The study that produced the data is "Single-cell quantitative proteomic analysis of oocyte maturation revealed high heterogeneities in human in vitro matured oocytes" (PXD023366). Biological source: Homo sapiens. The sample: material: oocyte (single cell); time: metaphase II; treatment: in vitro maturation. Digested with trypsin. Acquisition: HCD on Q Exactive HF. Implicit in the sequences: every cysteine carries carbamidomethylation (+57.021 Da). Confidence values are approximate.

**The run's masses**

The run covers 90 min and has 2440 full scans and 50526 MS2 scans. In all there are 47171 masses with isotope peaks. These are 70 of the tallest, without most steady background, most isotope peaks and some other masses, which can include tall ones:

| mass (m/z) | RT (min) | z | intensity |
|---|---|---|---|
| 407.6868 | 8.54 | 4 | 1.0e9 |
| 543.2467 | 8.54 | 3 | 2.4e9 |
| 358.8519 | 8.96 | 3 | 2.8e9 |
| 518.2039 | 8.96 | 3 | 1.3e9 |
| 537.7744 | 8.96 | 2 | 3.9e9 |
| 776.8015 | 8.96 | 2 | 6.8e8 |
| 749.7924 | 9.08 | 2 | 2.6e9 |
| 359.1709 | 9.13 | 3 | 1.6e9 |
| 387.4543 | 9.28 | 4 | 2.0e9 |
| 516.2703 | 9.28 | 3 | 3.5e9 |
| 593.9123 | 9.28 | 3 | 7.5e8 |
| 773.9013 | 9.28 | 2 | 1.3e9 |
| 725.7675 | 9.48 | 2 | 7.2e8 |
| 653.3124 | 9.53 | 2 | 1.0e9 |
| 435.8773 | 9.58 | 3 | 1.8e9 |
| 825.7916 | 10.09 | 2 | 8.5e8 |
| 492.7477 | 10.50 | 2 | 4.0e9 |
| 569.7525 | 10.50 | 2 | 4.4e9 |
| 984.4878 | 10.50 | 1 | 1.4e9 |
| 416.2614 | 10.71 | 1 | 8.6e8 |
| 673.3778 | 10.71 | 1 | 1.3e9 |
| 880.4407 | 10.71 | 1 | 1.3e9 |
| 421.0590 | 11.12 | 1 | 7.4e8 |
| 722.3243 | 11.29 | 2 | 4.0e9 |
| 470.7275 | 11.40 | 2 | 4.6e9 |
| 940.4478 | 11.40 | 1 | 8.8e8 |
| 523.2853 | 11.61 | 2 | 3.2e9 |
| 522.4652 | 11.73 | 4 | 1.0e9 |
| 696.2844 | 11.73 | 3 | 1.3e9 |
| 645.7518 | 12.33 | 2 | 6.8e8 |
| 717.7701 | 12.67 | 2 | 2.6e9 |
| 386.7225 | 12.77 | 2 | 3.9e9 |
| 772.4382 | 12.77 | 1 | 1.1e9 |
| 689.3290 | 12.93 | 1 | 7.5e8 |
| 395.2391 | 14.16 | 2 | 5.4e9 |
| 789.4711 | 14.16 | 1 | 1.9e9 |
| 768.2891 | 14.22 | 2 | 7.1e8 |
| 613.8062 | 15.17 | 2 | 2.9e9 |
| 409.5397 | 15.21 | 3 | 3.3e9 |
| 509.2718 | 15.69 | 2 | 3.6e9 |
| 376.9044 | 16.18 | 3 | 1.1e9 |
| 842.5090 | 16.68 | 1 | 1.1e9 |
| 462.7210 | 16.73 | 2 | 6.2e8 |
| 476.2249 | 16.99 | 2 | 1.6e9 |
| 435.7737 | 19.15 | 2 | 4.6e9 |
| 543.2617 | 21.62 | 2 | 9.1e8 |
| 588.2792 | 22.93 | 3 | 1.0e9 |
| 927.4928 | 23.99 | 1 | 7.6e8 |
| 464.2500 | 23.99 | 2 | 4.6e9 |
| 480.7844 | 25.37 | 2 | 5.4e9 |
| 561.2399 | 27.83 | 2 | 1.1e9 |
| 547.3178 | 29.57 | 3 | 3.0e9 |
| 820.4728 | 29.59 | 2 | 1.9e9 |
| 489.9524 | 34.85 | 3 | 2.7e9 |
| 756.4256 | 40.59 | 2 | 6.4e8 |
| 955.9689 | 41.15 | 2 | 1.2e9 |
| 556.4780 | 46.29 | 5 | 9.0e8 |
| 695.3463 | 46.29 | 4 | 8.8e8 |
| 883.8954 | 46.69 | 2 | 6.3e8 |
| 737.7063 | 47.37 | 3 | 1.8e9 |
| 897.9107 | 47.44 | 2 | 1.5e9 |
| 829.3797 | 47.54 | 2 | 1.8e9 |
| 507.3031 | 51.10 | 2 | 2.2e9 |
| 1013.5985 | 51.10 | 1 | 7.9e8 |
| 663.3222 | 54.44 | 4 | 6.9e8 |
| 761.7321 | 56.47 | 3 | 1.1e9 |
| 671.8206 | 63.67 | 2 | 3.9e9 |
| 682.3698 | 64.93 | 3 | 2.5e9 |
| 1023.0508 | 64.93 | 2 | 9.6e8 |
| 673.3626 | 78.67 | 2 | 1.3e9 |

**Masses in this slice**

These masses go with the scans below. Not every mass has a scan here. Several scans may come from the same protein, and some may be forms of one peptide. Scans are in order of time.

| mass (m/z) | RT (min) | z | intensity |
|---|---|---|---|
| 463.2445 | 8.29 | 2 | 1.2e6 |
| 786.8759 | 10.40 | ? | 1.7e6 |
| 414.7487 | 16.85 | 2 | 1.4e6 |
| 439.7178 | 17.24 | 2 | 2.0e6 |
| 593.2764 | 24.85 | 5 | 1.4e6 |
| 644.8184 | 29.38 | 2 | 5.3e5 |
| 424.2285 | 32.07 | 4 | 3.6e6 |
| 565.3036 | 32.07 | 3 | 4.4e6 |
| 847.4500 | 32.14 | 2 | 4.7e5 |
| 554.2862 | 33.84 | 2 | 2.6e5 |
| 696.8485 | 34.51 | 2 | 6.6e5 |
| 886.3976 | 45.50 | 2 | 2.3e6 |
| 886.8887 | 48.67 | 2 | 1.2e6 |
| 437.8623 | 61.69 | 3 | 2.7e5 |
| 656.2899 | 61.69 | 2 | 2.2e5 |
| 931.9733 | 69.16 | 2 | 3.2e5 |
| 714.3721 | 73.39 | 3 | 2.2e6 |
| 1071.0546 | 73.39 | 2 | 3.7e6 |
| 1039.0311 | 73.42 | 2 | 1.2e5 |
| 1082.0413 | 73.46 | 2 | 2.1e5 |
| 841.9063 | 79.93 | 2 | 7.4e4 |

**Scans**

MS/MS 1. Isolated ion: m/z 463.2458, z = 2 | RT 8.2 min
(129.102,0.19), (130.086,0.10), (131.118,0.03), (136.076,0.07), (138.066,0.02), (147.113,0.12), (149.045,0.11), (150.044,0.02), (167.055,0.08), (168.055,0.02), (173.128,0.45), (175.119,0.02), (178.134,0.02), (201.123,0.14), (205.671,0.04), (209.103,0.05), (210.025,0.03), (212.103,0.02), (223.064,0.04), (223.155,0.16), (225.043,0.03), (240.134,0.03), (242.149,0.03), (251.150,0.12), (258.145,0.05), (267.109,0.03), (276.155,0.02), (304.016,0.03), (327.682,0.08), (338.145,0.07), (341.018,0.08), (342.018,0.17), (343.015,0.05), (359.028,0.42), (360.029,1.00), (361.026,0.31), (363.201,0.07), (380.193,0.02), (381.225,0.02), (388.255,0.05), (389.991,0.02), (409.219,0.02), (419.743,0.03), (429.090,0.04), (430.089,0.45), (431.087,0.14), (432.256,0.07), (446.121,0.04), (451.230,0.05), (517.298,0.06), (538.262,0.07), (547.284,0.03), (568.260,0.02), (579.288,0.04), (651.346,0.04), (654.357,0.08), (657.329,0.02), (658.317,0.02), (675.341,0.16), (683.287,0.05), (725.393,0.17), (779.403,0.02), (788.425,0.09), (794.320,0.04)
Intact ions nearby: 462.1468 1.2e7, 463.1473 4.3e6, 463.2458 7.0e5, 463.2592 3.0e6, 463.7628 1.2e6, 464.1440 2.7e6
Ions assigned: 175.119: y1; 432.256: y4; 547.284: y5; 675.341: y6; 788.425: y7; 251.150: b2; 657.329: y6-18; 658.317: y6-17; 223.155: a2
Call: HLQDLSGR
Assignment confidence: 90%
Other possibilities: none
Source protein: Alpha-2-macroglobulin receptor-associated protein (LRPAP1, P30533)

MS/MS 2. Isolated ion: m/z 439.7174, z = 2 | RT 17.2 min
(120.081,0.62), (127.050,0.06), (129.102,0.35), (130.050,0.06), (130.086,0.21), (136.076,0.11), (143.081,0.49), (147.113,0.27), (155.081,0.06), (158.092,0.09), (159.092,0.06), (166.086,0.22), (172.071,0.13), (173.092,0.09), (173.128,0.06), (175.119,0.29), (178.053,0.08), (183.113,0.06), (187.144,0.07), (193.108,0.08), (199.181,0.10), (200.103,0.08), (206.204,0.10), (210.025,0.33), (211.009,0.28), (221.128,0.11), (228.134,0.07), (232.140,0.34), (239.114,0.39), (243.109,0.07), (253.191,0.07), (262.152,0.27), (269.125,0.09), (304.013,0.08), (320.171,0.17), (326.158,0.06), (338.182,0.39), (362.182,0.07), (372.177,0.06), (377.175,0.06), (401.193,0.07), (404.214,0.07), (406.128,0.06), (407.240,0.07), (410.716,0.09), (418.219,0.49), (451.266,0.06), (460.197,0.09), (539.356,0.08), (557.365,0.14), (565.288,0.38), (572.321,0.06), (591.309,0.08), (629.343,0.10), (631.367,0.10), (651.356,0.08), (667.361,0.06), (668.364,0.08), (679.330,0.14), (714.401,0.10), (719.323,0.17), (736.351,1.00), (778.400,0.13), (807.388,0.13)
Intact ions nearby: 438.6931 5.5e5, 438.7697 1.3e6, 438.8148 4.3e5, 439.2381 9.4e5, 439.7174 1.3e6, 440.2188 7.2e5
Ions assigned: 175.119: y1; 232.140: y2; 418.219: y3; 565.288: y4; 679.330: y5; 736.351: y6; 807.388: y7; 143.081: b2; 200.103: b3; 158.092: y1-17; 401.193: y3-17; 719.323: y6-17; 172.071: internal GN; 243.109: internal AGN; 120.081: Imm-F; 159.092: Imm-W
Call: AAGNFWGR
Assignment confidence: 99%
Other possibilities: none
Source protein: Ornithine aminotransferase, mitochondrial (OAT, P04181)

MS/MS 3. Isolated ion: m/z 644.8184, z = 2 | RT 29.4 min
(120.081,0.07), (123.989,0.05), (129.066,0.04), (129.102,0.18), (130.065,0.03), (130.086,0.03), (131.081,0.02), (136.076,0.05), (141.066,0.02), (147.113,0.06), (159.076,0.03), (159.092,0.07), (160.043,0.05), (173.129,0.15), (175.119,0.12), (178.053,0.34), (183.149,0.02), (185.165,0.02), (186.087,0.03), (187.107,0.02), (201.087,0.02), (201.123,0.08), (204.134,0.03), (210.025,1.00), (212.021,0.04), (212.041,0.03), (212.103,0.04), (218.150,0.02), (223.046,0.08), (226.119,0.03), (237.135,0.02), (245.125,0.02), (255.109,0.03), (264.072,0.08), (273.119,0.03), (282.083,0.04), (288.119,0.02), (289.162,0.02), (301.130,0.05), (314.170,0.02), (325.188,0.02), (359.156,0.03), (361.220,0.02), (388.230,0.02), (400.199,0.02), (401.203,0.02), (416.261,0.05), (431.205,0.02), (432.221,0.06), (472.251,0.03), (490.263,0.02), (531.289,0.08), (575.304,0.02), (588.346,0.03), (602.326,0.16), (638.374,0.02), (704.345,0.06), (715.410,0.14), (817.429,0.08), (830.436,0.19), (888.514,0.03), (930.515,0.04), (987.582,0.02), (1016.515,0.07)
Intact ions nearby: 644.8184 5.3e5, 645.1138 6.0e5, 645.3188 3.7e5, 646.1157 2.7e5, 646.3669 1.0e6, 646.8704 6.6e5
Ions assigned: 175.119: y1; 432.221: y3; 531.289: y4; 602.326: y5; 715.410: y6; 830.436: y7; 1016.515: y8; 129.066: b2; 186.087: b3; 273.119: b4; 255.109: b4-18; 245.125: a4; 159.092: Imm-W
Call: AGGSWDLAVQER
Assignment confidence: 99%
Other possibilities: none
Source protein: Carboxypeptidase N subunit 2 (CPN2, P22792)
Probable co-eluting peptide: ASAELIEEEVAK, 2+, precursor 644.83. Ions: 147.113: y1; 159.076: b2; 218.150: y2; 359.156: b4; 575.304: y5; 704.345: y6; 817.429: y7; 930.515: y8

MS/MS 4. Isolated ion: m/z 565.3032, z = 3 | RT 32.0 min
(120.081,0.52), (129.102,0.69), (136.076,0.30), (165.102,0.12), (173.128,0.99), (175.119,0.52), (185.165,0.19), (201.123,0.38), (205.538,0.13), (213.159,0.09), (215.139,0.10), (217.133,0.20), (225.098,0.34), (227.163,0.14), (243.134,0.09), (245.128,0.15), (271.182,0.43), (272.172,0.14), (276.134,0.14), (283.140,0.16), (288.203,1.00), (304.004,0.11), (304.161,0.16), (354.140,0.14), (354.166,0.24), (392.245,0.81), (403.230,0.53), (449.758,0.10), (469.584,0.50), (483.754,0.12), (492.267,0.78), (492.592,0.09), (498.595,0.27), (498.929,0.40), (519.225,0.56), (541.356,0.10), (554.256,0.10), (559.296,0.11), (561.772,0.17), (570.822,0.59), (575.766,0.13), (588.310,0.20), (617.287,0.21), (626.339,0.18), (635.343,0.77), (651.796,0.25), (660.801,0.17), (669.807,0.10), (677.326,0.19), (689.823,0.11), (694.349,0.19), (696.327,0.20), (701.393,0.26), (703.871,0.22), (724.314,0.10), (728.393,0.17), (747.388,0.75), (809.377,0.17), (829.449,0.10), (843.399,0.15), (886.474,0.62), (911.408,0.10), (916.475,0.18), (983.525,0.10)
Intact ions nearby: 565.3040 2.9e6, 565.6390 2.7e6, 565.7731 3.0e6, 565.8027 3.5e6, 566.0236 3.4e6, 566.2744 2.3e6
Ions assigned: 175.119: y1; 272.172: y2; 541.356: y4; 271.182: y4^2; 392.245: y6^2; 449.758: y7^2; 570.822: y9^2; 635.343: y10^2; 703.871: y11^2; 469.584: y11^3; 747.388: y12^2; 498.595: y12^3; 201.123: b2; 554.256: b5; 911.408: b8; 626.339: y10-18^2; 173.128: a2; 559.296: parent-18^3; 354.140: internal SHE; 498.929: y12^3+i
Call: SLSHELEDLEIRPR
Assignment confidence: 99%
Other possibilities: none
Source protein: Oocyte-secreted protein 4A (OOSP4A, A0A2R8YFL7)
Probable co-eluting peptide: FPGQLNADLR, 2+, precursor 565.80. Ions: 245.128: b2; 288.203: y2; 403.230: y3; 588.310: y5; 701.393: y6; 829.449: y7; 843.399: b8; 886.474: y8; 983.525: y9

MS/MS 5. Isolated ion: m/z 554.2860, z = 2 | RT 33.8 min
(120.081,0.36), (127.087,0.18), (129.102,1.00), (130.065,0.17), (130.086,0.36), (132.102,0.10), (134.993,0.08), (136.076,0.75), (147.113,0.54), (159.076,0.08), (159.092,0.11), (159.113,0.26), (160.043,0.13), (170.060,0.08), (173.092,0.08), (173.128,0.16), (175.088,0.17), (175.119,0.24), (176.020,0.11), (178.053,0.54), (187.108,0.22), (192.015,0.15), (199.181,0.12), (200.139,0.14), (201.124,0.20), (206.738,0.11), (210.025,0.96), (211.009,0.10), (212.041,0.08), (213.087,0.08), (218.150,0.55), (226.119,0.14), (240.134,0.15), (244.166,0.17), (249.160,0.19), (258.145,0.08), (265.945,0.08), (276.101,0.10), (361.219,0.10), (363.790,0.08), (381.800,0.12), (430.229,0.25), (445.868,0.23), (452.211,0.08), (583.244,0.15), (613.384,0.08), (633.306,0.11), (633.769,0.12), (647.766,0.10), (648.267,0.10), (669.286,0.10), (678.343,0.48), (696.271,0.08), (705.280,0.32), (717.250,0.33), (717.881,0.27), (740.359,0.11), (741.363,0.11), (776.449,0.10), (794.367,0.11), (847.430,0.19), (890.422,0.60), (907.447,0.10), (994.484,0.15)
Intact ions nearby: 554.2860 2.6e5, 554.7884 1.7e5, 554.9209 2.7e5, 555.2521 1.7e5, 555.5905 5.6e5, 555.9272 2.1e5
Ions assigned: 147.113: y1; 218.150: y2; 452.211: y4; 794.367: y7; 907.447: y8; 994.484: y9; 201.124: b2; 890.422: b8; 129.102: y1-18; 130.086: y1-17; 200.139: y2-18; 173.128: a2
Call: LSLNIDPDAK, carrying a sodium ion in place of a proton (+21.982 Da) at an undetermined site
Assignment confidence: 90%
Other possibilities: none
Source protein: Endoplasmin (HSP90B1, P14625)

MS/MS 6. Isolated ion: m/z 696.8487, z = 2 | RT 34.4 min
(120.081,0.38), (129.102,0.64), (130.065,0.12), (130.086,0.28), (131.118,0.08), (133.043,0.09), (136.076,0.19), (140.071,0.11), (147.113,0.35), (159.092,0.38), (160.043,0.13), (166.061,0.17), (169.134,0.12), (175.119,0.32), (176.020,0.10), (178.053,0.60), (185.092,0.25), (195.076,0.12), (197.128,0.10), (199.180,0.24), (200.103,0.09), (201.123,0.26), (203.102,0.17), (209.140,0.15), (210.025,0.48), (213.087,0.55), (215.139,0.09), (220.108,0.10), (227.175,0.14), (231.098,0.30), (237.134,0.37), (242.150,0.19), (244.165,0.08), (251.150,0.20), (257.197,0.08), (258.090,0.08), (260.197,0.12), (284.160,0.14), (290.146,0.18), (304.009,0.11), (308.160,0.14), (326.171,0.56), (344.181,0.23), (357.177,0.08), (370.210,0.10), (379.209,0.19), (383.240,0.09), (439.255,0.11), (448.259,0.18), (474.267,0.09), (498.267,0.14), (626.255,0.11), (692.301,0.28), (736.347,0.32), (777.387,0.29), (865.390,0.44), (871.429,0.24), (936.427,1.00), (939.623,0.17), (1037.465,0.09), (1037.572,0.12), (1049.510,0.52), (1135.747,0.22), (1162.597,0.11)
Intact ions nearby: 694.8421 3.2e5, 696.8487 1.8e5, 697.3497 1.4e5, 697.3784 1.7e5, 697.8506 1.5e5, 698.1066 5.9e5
Ions assigned: 147.113: y1; 260.197: y2; 448.259: y4; 736.347: y6; 865.390: y7; 936.427: y8; 1049.510: y9; 1162.597: y10; 231.098: b2; 344.181: b3; 129.102: y1-18; 130.086: y1-17; 213.087: b2-18; 326.171: b3-18; 439.255: b4-18; 203.102: a2; 133.043: Imm-C(cam)
Call: ETILAECQGMIK
Assignment confidence: 99%
Other possibilities: none
Source protein: Cullin-5 (CUL5, Q93034)

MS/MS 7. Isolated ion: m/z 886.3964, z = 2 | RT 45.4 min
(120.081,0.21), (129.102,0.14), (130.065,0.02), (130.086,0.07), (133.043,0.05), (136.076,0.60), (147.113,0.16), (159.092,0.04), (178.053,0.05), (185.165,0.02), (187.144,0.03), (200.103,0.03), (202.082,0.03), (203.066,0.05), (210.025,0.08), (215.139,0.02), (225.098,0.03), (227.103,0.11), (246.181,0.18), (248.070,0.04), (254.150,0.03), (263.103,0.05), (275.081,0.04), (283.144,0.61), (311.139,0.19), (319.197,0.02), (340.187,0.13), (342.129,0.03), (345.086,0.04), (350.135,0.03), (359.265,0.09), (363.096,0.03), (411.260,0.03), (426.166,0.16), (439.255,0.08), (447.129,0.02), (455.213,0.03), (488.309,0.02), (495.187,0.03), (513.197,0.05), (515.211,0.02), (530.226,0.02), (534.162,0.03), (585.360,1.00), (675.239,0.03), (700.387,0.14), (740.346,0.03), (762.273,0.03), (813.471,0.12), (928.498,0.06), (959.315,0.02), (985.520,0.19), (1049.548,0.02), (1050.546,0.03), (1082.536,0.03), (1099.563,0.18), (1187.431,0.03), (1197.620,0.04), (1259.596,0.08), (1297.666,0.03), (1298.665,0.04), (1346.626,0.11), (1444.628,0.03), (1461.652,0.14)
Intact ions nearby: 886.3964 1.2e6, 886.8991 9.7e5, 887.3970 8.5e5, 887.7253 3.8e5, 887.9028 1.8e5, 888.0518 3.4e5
Ions assigned: 147.113: y1; 246.181: y2; 359.265: y3; 488.309: y4; 585.360: y5; 700.387: y6; 813.471: y7; 928.498: y8; 985.520: y9; 1099.563: y10; 1259.596: y11; 1346.626: y12; 1461.652: y13; 311.139: b2; 426.166: b3; 513.197: b4; 959.315: b8; 1187.431: b10; 129.102: y1-18; 130.086: y1-17; 1082.536: y10-17; 1444.628: y13-17; 495.187: b4-18; 283.144: a2; 203.066: internal DS; 227.103: internal PE; 248.070: internal SC; 263.103: internal FD; 275.081: internal CN; 340.187: internal PEI; 342.129: internal DPE; 345.086: internal DSC-18; 350.135: internal FDS; 363.096: internal DSC; 439.255: internal PEIV; 447.129: internal CNGD; 455.213: internal LDPE; 120.081: Imm-F; 133.043: Imm-C(cam); 136.076: Imm-Y
Call: YFDSCNGDLDPEIVK
Assignment confidence: 99%
Other possibilities: none
Source protein: Cyclin-dependent kinase 5 (CDK5, Q00535)

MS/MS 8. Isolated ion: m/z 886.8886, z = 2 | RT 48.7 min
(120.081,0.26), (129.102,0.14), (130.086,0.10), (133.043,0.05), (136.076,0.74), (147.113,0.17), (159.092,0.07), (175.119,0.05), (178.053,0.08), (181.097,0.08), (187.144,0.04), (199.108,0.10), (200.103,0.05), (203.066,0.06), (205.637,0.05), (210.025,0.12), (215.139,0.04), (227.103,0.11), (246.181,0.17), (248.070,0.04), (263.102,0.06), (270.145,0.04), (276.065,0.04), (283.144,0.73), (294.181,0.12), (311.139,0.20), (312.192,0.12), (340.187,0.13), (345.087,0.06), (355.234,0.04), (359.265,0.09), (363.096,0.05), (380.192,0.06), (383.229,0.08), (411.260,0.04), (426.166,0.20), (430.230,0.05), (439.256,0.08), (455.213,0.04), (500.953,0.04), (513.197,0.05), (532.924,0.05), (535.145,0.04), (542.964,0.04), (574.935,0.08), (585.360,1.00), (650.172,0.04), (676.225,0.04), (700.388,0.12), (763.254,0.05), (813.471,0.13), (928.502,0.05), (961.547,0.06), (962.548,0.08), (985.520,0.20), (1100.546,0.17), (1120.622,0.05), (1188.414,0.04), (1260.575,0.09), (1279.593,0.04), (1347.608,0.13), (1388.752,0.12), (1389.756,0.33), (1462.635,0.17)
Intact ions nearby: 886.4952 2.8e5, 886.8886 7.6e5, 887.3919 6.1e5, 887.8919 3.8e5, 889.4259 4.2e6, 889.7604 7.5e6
Compared with scan 7, this peptide measures about 0.98 Da heavier. The peaks in common include scan 7's y1, y2, y3, y5, y6, y7, y8 and y9. Shifted by that mass: that scan's b10 to 1188.414, y10 to 1100.546, y11 to 1260.575, y12 to 1347.608, y13 to 1462.635.
Ions assigned: 147.113: y1; 246.181: y2; 359.265: y3; 585.360: y5; 700.388: y6; 813.471: y7; 928.502: y8; 985.520: y9; 1100.546: y10; 1260.575: y11; 1347.608: y12; 1462.635: y13; 311.139: b2; 426.166: b3; 513.197: b4; 1188.414: b10; 129.102: y1-18; 130.086: y1-17; 283.144: a2; 199.108: internal PE-28; 203.066: internal DS; 227.103: internal PE; 248.070: internal SC; 263.102: internal FD; 276.065: internal CN[+0.9840]; 340.187: internal PEI; 345.087: internal DSC-18; 363.096: internal DSC; 439.256: internal PEIV; 455.213: internal LDPE; 120.081: Imm-F; 133.043: Imm-C(cam); 136.076: Imm-Y
Call: YFDSCN[+0.9840]GDLDPEIVK
Assignment confidence: 99%
Other possibilities: none
Source protein: Cyclin-dependent kinase 5 (CDK5, Q00535)

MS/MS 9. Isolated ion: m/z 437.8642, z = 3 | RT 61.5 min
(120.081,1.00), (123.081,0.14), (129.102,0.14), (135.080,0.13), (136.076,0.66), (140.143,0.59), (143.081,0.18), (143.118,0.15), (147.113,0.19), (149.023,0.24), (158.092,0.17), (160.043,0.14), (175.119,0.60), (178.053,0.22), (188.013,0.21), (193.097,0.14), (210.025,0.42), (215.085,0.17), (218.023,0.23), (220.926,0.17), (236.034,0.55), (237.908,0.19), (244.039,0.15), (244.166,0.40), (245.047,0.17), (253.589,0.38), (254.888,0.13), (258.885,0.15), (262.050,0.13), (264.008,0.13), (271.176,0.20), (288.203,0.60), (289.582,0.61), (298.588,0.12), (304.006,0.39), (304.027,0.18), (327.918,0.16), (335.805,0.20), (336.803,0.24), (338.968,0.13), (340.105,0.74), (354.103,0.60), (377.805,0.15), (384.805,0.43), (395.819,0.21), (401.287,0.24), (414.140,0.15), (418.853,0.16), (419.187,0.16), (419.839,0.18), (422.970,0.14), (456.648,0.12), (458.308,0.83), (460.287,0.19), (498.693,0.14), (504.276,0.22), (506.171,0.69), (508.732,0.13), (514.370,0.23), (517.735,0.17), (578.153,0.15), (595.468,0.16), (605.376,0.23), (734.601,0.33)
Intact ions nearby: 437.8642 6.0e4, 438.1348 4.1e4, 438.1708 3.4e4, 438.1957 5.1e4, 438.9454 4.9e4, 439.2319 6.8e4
Ions assigned: 175.119: y1; 288.203: y2; 401.287: y3; 458.308: y4; 605.376: y5; 517.735: y8^2; 158.092: y1-17; 271.176: y2-17; 508.732: y8-18^2; 120.081: Imm-F; 136.076: Imm-Y
Call: GGYFDEFGIIR and a potassium ion in place of a proton (+37.956 Da), position not fixed by the fragments
Assignment confidence: 90%
Other possibilities: none
Source protein: Glucose-6-phosphate 1-dehydrogenase (G6PD, P11413)

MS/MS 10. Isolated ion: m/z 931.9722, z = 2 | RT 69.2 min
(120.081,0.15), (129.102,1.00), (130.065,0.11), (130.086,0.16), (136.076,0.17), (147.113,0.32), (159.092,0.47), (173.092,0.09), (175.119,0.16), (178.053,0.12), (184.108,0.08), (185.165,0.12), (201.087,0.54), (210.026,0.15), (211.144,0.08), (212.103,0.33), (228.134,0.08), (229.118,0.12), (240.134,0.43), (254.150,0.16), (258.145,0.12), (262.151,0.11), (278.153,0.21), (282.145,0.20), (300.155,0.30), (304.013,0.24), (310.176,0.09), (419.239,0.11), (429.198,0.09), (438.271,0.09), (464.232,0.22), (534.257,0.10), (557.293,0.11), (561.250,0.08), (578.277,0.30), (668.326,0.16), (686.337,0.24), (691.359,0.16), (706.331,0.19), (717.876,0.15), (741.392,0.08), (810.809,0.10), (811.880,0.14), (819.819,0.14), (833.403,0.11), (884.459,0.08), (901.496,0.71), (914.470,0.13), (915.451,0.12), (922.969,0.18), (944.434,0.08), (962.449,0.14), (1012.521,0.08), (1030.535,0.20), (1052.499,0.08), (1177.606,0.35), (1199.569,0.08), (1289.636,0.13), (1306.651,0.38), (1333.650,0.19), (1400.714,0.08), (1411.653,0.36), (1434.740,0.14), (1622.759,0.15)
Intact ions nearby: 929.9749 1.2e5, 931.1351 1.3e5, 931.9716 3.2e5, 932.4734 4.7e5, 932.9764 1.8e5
Ions assigned: 147.113: y1; 278.153: y2; 464.232: y3; 578.277: y4; 691.359: y5; 901.496: y7; 1030.535: y8; 1177.606: y9; 1306.651: y10; 1434.740: y11; 717.876: y11^2; 201.087: b2; 300.155: b3; 429.198: b4; 557.293: b5; 686.337: b6; 833.403: b7; 962.449: b8; 129.102: y1-18; 130.086: y1-17; 561.250: y4-17; 1012.521: y8-18; 282.145: b3-18; 668.326: b6-18; 944.434: b8-18; 173.092: a2; 922.969: parent-18^2; 211.144: internal PL; 228.134: internal LN; 229.118: internal VE; 240.134: internal EK-18; 258.145: internal EK; 438.271: internal PLLN; 534.257: internal EKEF; 120.081: Imm-F; 159.092: Imm-W
Call: EAVEKEFEPLLNWMK
Assignment confidence: 99%
Other possibilities: none
Source protein: Endoplasmin (HSP90B1, P14625)

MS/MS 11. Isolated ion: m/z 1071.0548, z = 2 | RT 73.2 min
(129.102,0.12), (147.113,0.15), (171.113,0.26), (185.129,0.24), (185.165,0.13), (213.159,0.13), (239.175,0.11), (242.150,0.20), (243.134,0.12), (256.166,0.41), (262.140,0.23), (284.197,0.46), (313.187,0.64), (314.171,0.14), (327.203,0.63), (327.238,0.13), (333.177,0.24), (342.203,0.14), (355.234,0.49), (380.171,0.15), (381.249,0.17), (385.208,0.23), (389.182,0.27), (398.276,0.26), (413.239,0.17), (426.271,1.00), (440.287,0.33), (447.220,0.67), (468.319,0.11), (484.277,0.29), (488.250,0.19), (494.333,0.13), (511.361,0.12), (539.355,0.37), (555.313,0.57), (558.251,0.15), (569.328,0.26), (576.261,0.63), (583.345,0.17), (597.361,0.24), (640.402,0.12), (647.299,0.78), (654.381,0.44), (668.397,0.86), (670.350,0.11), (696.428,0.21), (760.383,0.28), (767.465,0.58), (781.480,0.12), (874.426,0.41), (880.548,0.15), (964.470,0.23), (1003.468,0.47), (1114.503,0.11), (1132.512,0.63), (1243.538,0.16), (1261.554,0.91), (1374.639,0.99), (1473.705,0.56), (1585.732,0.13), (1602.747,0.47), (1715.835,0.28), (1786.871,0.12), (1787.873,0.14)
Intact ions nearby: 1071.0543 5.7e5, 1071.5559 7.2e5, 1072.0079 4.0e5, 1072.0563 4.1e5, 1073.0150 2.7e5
Ions assigned: 147.113: y1; 262.140: y2; 333.177: y3; 447.220: y4; 576.261: y5; 647.299: y6; 760.383: y7; 874.426: y8; 1003.468: y9; 1132.512: y10; 1261.554: y11; 1374.639: y12; 1473.705: y13; 1602.747: y14; 1715.835: y15; 1786.871: y16; 171.113: b2; 284.197: b3; 355.234: b4; 426.271: b5; 539.355: b6; 668.397: b7; 767.465: b8; 880.548: b9; 129.102: y1-18; 558.251: y5-18; 1114.503: y10-18; 1243.538: y11-18; 1585.732: y14-17; 327.238: a4; 398.276: a5; 511.361: a6; 640.402: a7; 185.129: internal AI; 185.165: internal VL-28; 213.159: internal VL; 243.134: internal LE; 256.166: internal AIA; 314.171: internal ALE; 327.203: internal AIAA; 342.203: internal LEV; 385.208: internal AALE; 413.239: internal ALEV; 1787.873: y16+i
Call: VAIAALEVLEEENLAENADK
Assignment confidence: 99%
Other possibilities: none
Source protein: Ornithine aminotransferase, mitochondrial (OAT, P04181)

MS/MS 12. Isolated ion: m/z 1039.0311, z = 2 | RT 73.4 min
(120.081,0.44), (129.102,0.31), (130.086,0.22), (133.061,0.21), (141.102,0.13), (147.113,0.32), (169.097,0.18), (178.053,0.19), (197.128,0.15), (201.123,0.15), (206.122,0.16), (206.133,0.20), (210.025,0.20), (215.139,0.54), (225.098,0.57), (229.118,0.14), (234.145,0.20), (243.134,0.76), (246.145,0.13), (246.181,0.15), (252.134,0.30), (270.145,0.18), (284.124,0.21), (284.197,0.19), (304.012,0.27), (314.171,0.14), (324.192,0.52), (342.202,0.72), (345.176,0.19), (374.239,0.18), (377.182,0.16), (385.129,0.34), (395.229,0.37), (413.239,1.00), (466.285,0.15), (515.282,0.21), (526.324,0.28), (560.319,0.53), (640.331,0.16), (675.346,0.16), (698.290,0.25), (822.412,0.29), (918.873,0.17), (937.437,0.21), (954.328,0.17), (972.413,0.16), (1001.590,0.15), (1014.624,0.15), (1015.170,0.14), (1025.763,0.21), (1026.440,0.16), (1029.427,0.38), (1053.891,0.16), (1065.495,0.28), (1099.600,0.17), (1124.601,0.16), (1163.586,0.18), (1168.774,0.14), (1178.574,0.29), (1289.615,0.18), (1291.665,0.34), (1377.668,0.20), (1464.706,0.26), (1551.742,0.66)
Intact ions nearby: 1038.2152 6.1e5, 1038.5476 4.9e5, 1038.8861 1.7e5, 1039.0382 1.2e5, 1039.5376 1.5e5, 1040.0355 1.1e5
Ions assigned: 147.113: y1; 246.181: y2; 374.239: y3; 560.319: y4; 675.346: y5; 822.412: y6; 937.437: y7; 1065.495: y8; 1178.574: y9; 1377.668: y11; 1464.706: y12; 1551.742: y13; 243.134: b2; 342.202: b3; 413.239: b4; 526.324: b5; 129.102: y1-18; 130.086: y1-17; 1289.615: y10-17; 324.192: b3-18; 395.229: b4-18; 215.139: a2; 201.123: internal IS; 284.197: internal IVA; 120.081: Imm-F
Call: EIVAISSAQLQDFDWQVK
Assignment confidence: 99%
Other possibilities: none
Source protein: COMM domain-containing protein 8 (COMMD8, Q9NX08)

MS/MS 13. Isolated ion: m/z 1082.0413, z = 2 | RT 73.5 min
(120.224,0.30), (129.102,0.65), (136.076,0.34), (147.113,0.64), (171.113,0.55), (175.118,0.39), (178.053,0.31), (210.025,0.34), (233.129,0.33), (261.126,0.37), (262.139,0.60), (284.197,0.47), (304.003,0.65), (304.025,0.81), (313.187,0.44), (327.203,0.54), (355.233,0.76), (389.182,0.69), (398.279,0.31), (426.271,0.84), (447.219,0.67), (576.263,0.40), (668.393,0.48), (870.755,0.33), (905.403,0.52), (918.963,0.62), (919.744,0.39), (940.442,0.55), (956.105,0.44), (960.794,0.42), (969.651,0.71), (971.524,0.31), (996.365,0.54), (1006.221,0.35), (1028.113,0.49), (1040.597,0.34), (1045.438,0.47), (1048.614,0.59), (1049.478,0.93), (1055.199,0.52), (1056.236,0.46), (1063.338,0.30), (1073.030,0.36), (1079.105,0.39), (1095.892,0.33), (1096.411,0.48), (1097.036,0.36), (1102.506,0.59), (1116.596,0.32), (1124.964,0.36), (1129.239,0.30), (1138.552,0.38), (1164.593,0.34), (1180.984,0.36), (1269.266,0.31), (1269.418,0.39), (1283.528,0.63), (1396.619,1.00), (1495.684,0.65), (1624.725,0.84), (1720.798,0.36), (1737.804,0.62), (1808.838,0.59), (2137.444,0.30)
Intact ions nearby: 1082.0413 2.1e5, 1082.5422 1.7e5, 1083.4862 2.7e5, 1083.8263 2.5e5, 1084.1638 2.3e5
Compared with scan 11, the neutral mass is about 21.97 Da heavier. Recurring here: that scan's b3, b4, b5, b7, y1, y2, y4 and y5. Shifted by that mass: that scan's y11 to 1283.528, y12 to 1396.619, y13 to 1495.684, y14 to 1624.725, y15 to 1737.804.
Ions assigned: 147.113: y1; 262.139: y2; 447.219: y4; 576.263: y5; 1283.528: y11; 1396.619: y12; 1495.684: y13; 1624.725: y14; 1737.804: y15; 1808.838: y16; 940.442: y17^2; 171.113: b2; 284.197: b3; 355.233: b4; 426.271: b5; 668.393: b7; 129.102: y1-18; 1720.798: y15-17; 1073.030: parent-18^2; 327.203: internal AIAA
Call: VAIAALEVLEEENLAENADK + a sodium ion in place of a proton (+21.982 Da) (site open)
Assignment confidence: 90%
Other possibilities: none
Source protein: Ornithine aminotransferase, mitochondrial (OAT, P04181)

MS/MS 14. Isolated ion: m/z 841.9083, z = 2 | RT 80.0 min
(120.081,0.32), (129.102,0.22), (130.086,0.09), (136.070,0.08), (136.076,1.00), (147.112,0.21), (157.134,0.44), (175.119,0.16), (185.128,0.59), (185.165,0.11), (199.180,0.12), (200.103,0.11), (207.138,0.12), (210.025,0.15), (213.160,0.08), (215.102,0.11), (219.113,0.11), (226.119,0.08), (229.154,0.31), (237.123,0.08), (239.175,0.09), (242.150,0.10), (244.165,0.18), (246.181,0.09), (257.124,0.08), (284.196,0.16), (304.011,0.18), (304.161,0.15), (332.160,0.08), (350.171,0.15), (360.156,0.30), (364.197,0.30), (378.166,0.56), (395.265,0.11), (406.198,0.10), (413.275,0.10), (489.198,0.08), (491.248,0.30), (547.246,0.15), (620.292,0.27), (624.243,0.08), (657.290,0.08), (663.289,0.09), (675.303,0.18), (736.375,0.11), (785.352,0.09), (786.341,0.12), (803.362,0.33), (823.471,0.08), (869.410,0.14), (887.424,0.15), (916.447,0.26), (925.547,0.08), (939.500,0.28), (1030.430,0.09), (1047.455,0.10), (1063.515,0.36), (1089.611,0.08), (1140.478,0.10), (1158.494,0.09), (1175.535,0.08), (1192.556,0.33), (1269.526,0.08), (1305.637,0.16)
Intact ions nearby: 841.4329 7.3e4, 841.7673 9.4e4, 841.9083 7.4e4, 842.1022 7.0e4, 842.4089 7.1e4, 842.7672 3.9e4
Ions assigned: 175.119: y1; 304.161: y2; 547.246: y4; 675.303: y5; 803.362: y6; 916.447: y7; 1063.515: y8; 1192.556: y9; 1305.637: y10; 215.102: b2; 378.166: b3; 491.248: b4; 620.292: b5; 657.290: y5-18; 785.352: y6-18; 786.341: y6-17; 1175.535: y9-17; 360.156: b3-18; 350.171: a3; 242.150: internal IQ; 257.124: internal QQ; 406.198: internal YLE; 120.081: Imm-F; 136.076: Imm-Y
Call: [+42.0106]-ATYLEFIQQNEER
Assignment confidence: 99%
Other possibilities: none
Source protein: Protein transport protein Sec23B (SEC23B, Q15437)

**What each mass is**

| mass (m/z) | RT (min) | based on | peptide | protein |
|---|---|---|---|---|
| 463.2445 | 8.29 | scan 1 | HLQDLSGR | LRPAP1 |
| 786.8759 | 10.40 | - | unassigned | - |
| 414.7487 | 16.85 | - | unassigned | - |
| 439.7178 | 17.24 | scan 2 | AAGNFWGR | OAT |
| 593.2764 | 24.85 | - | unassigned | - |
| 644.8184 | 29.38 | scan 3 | AGGSWDLAVQER | CPN2 |
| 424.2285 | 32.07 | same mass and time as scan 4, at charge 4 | SLSHELEDLEIRPR | OOSP4A |
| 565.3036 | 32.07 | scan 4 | SLSHELEDLEIRPR | OOSP4A |
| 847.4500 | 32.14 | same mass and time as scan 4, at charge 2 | SLSHELEDLEIRPR | OOSP4A |
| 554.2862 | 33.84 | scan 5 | LSLNIDPDAK + a sodium ion in place of a proton (+21.982 Da) (site open) | HSP90B1 |
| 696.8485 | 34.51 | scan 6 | ETILAECQGMIK | CUL5 |
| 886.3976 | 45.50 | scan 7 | YFDSCNGDLDPEIVK | CDK5 |
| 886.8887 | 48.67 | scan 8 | YFDSCN[+0.9840]GDLDPEIVK | CDK5 |
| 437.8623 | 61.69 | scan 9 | GGYFDEFGIIR with a potassium ion in place of a proton (+37.956 Da); the site is not settled | G6PD |
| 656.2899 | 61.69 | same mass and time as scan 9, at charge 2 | GGYFDEFGIIR and a potassium ion in place of a proton (+37.956 Da), position not fixed by the fragments | G6PD |
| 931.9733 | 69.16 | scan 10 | EAVEKEFEPLLNWMK | HSP90B1 |
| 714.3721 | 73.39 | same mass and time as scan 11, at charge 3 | VAIAALEVLEEENLAENADK | OAT |
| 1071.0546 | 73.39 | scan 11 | VAIAALEVLEEENLAENADK | OAT |
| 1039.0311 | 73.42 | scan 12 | EIVAISSAQLQDFDWQVK | COMMD8 |
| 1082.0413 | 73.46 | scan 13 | VAIAALEVLEEENLAENADK, carrying a sodium ion in place of a proton (+21.982 Da) at an undetermined site | OAT |
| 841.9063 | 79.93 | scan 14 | [+42.0106]-ATYLEFIQQNEER | SEC23B |

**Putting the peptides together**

- Scans 2, 11 and 13: 2 peptides of Ornithine aminotransferase, mitochondrial (OAT, P04181). These scans cover residues 173-180 and 332-351 of its 439 residues.
- Scans 5 and 10: 2 peptides of Endoplasmin (HSP90B1, P14625). These scans cover residues 609-623 and 745-754 of its 803 residues.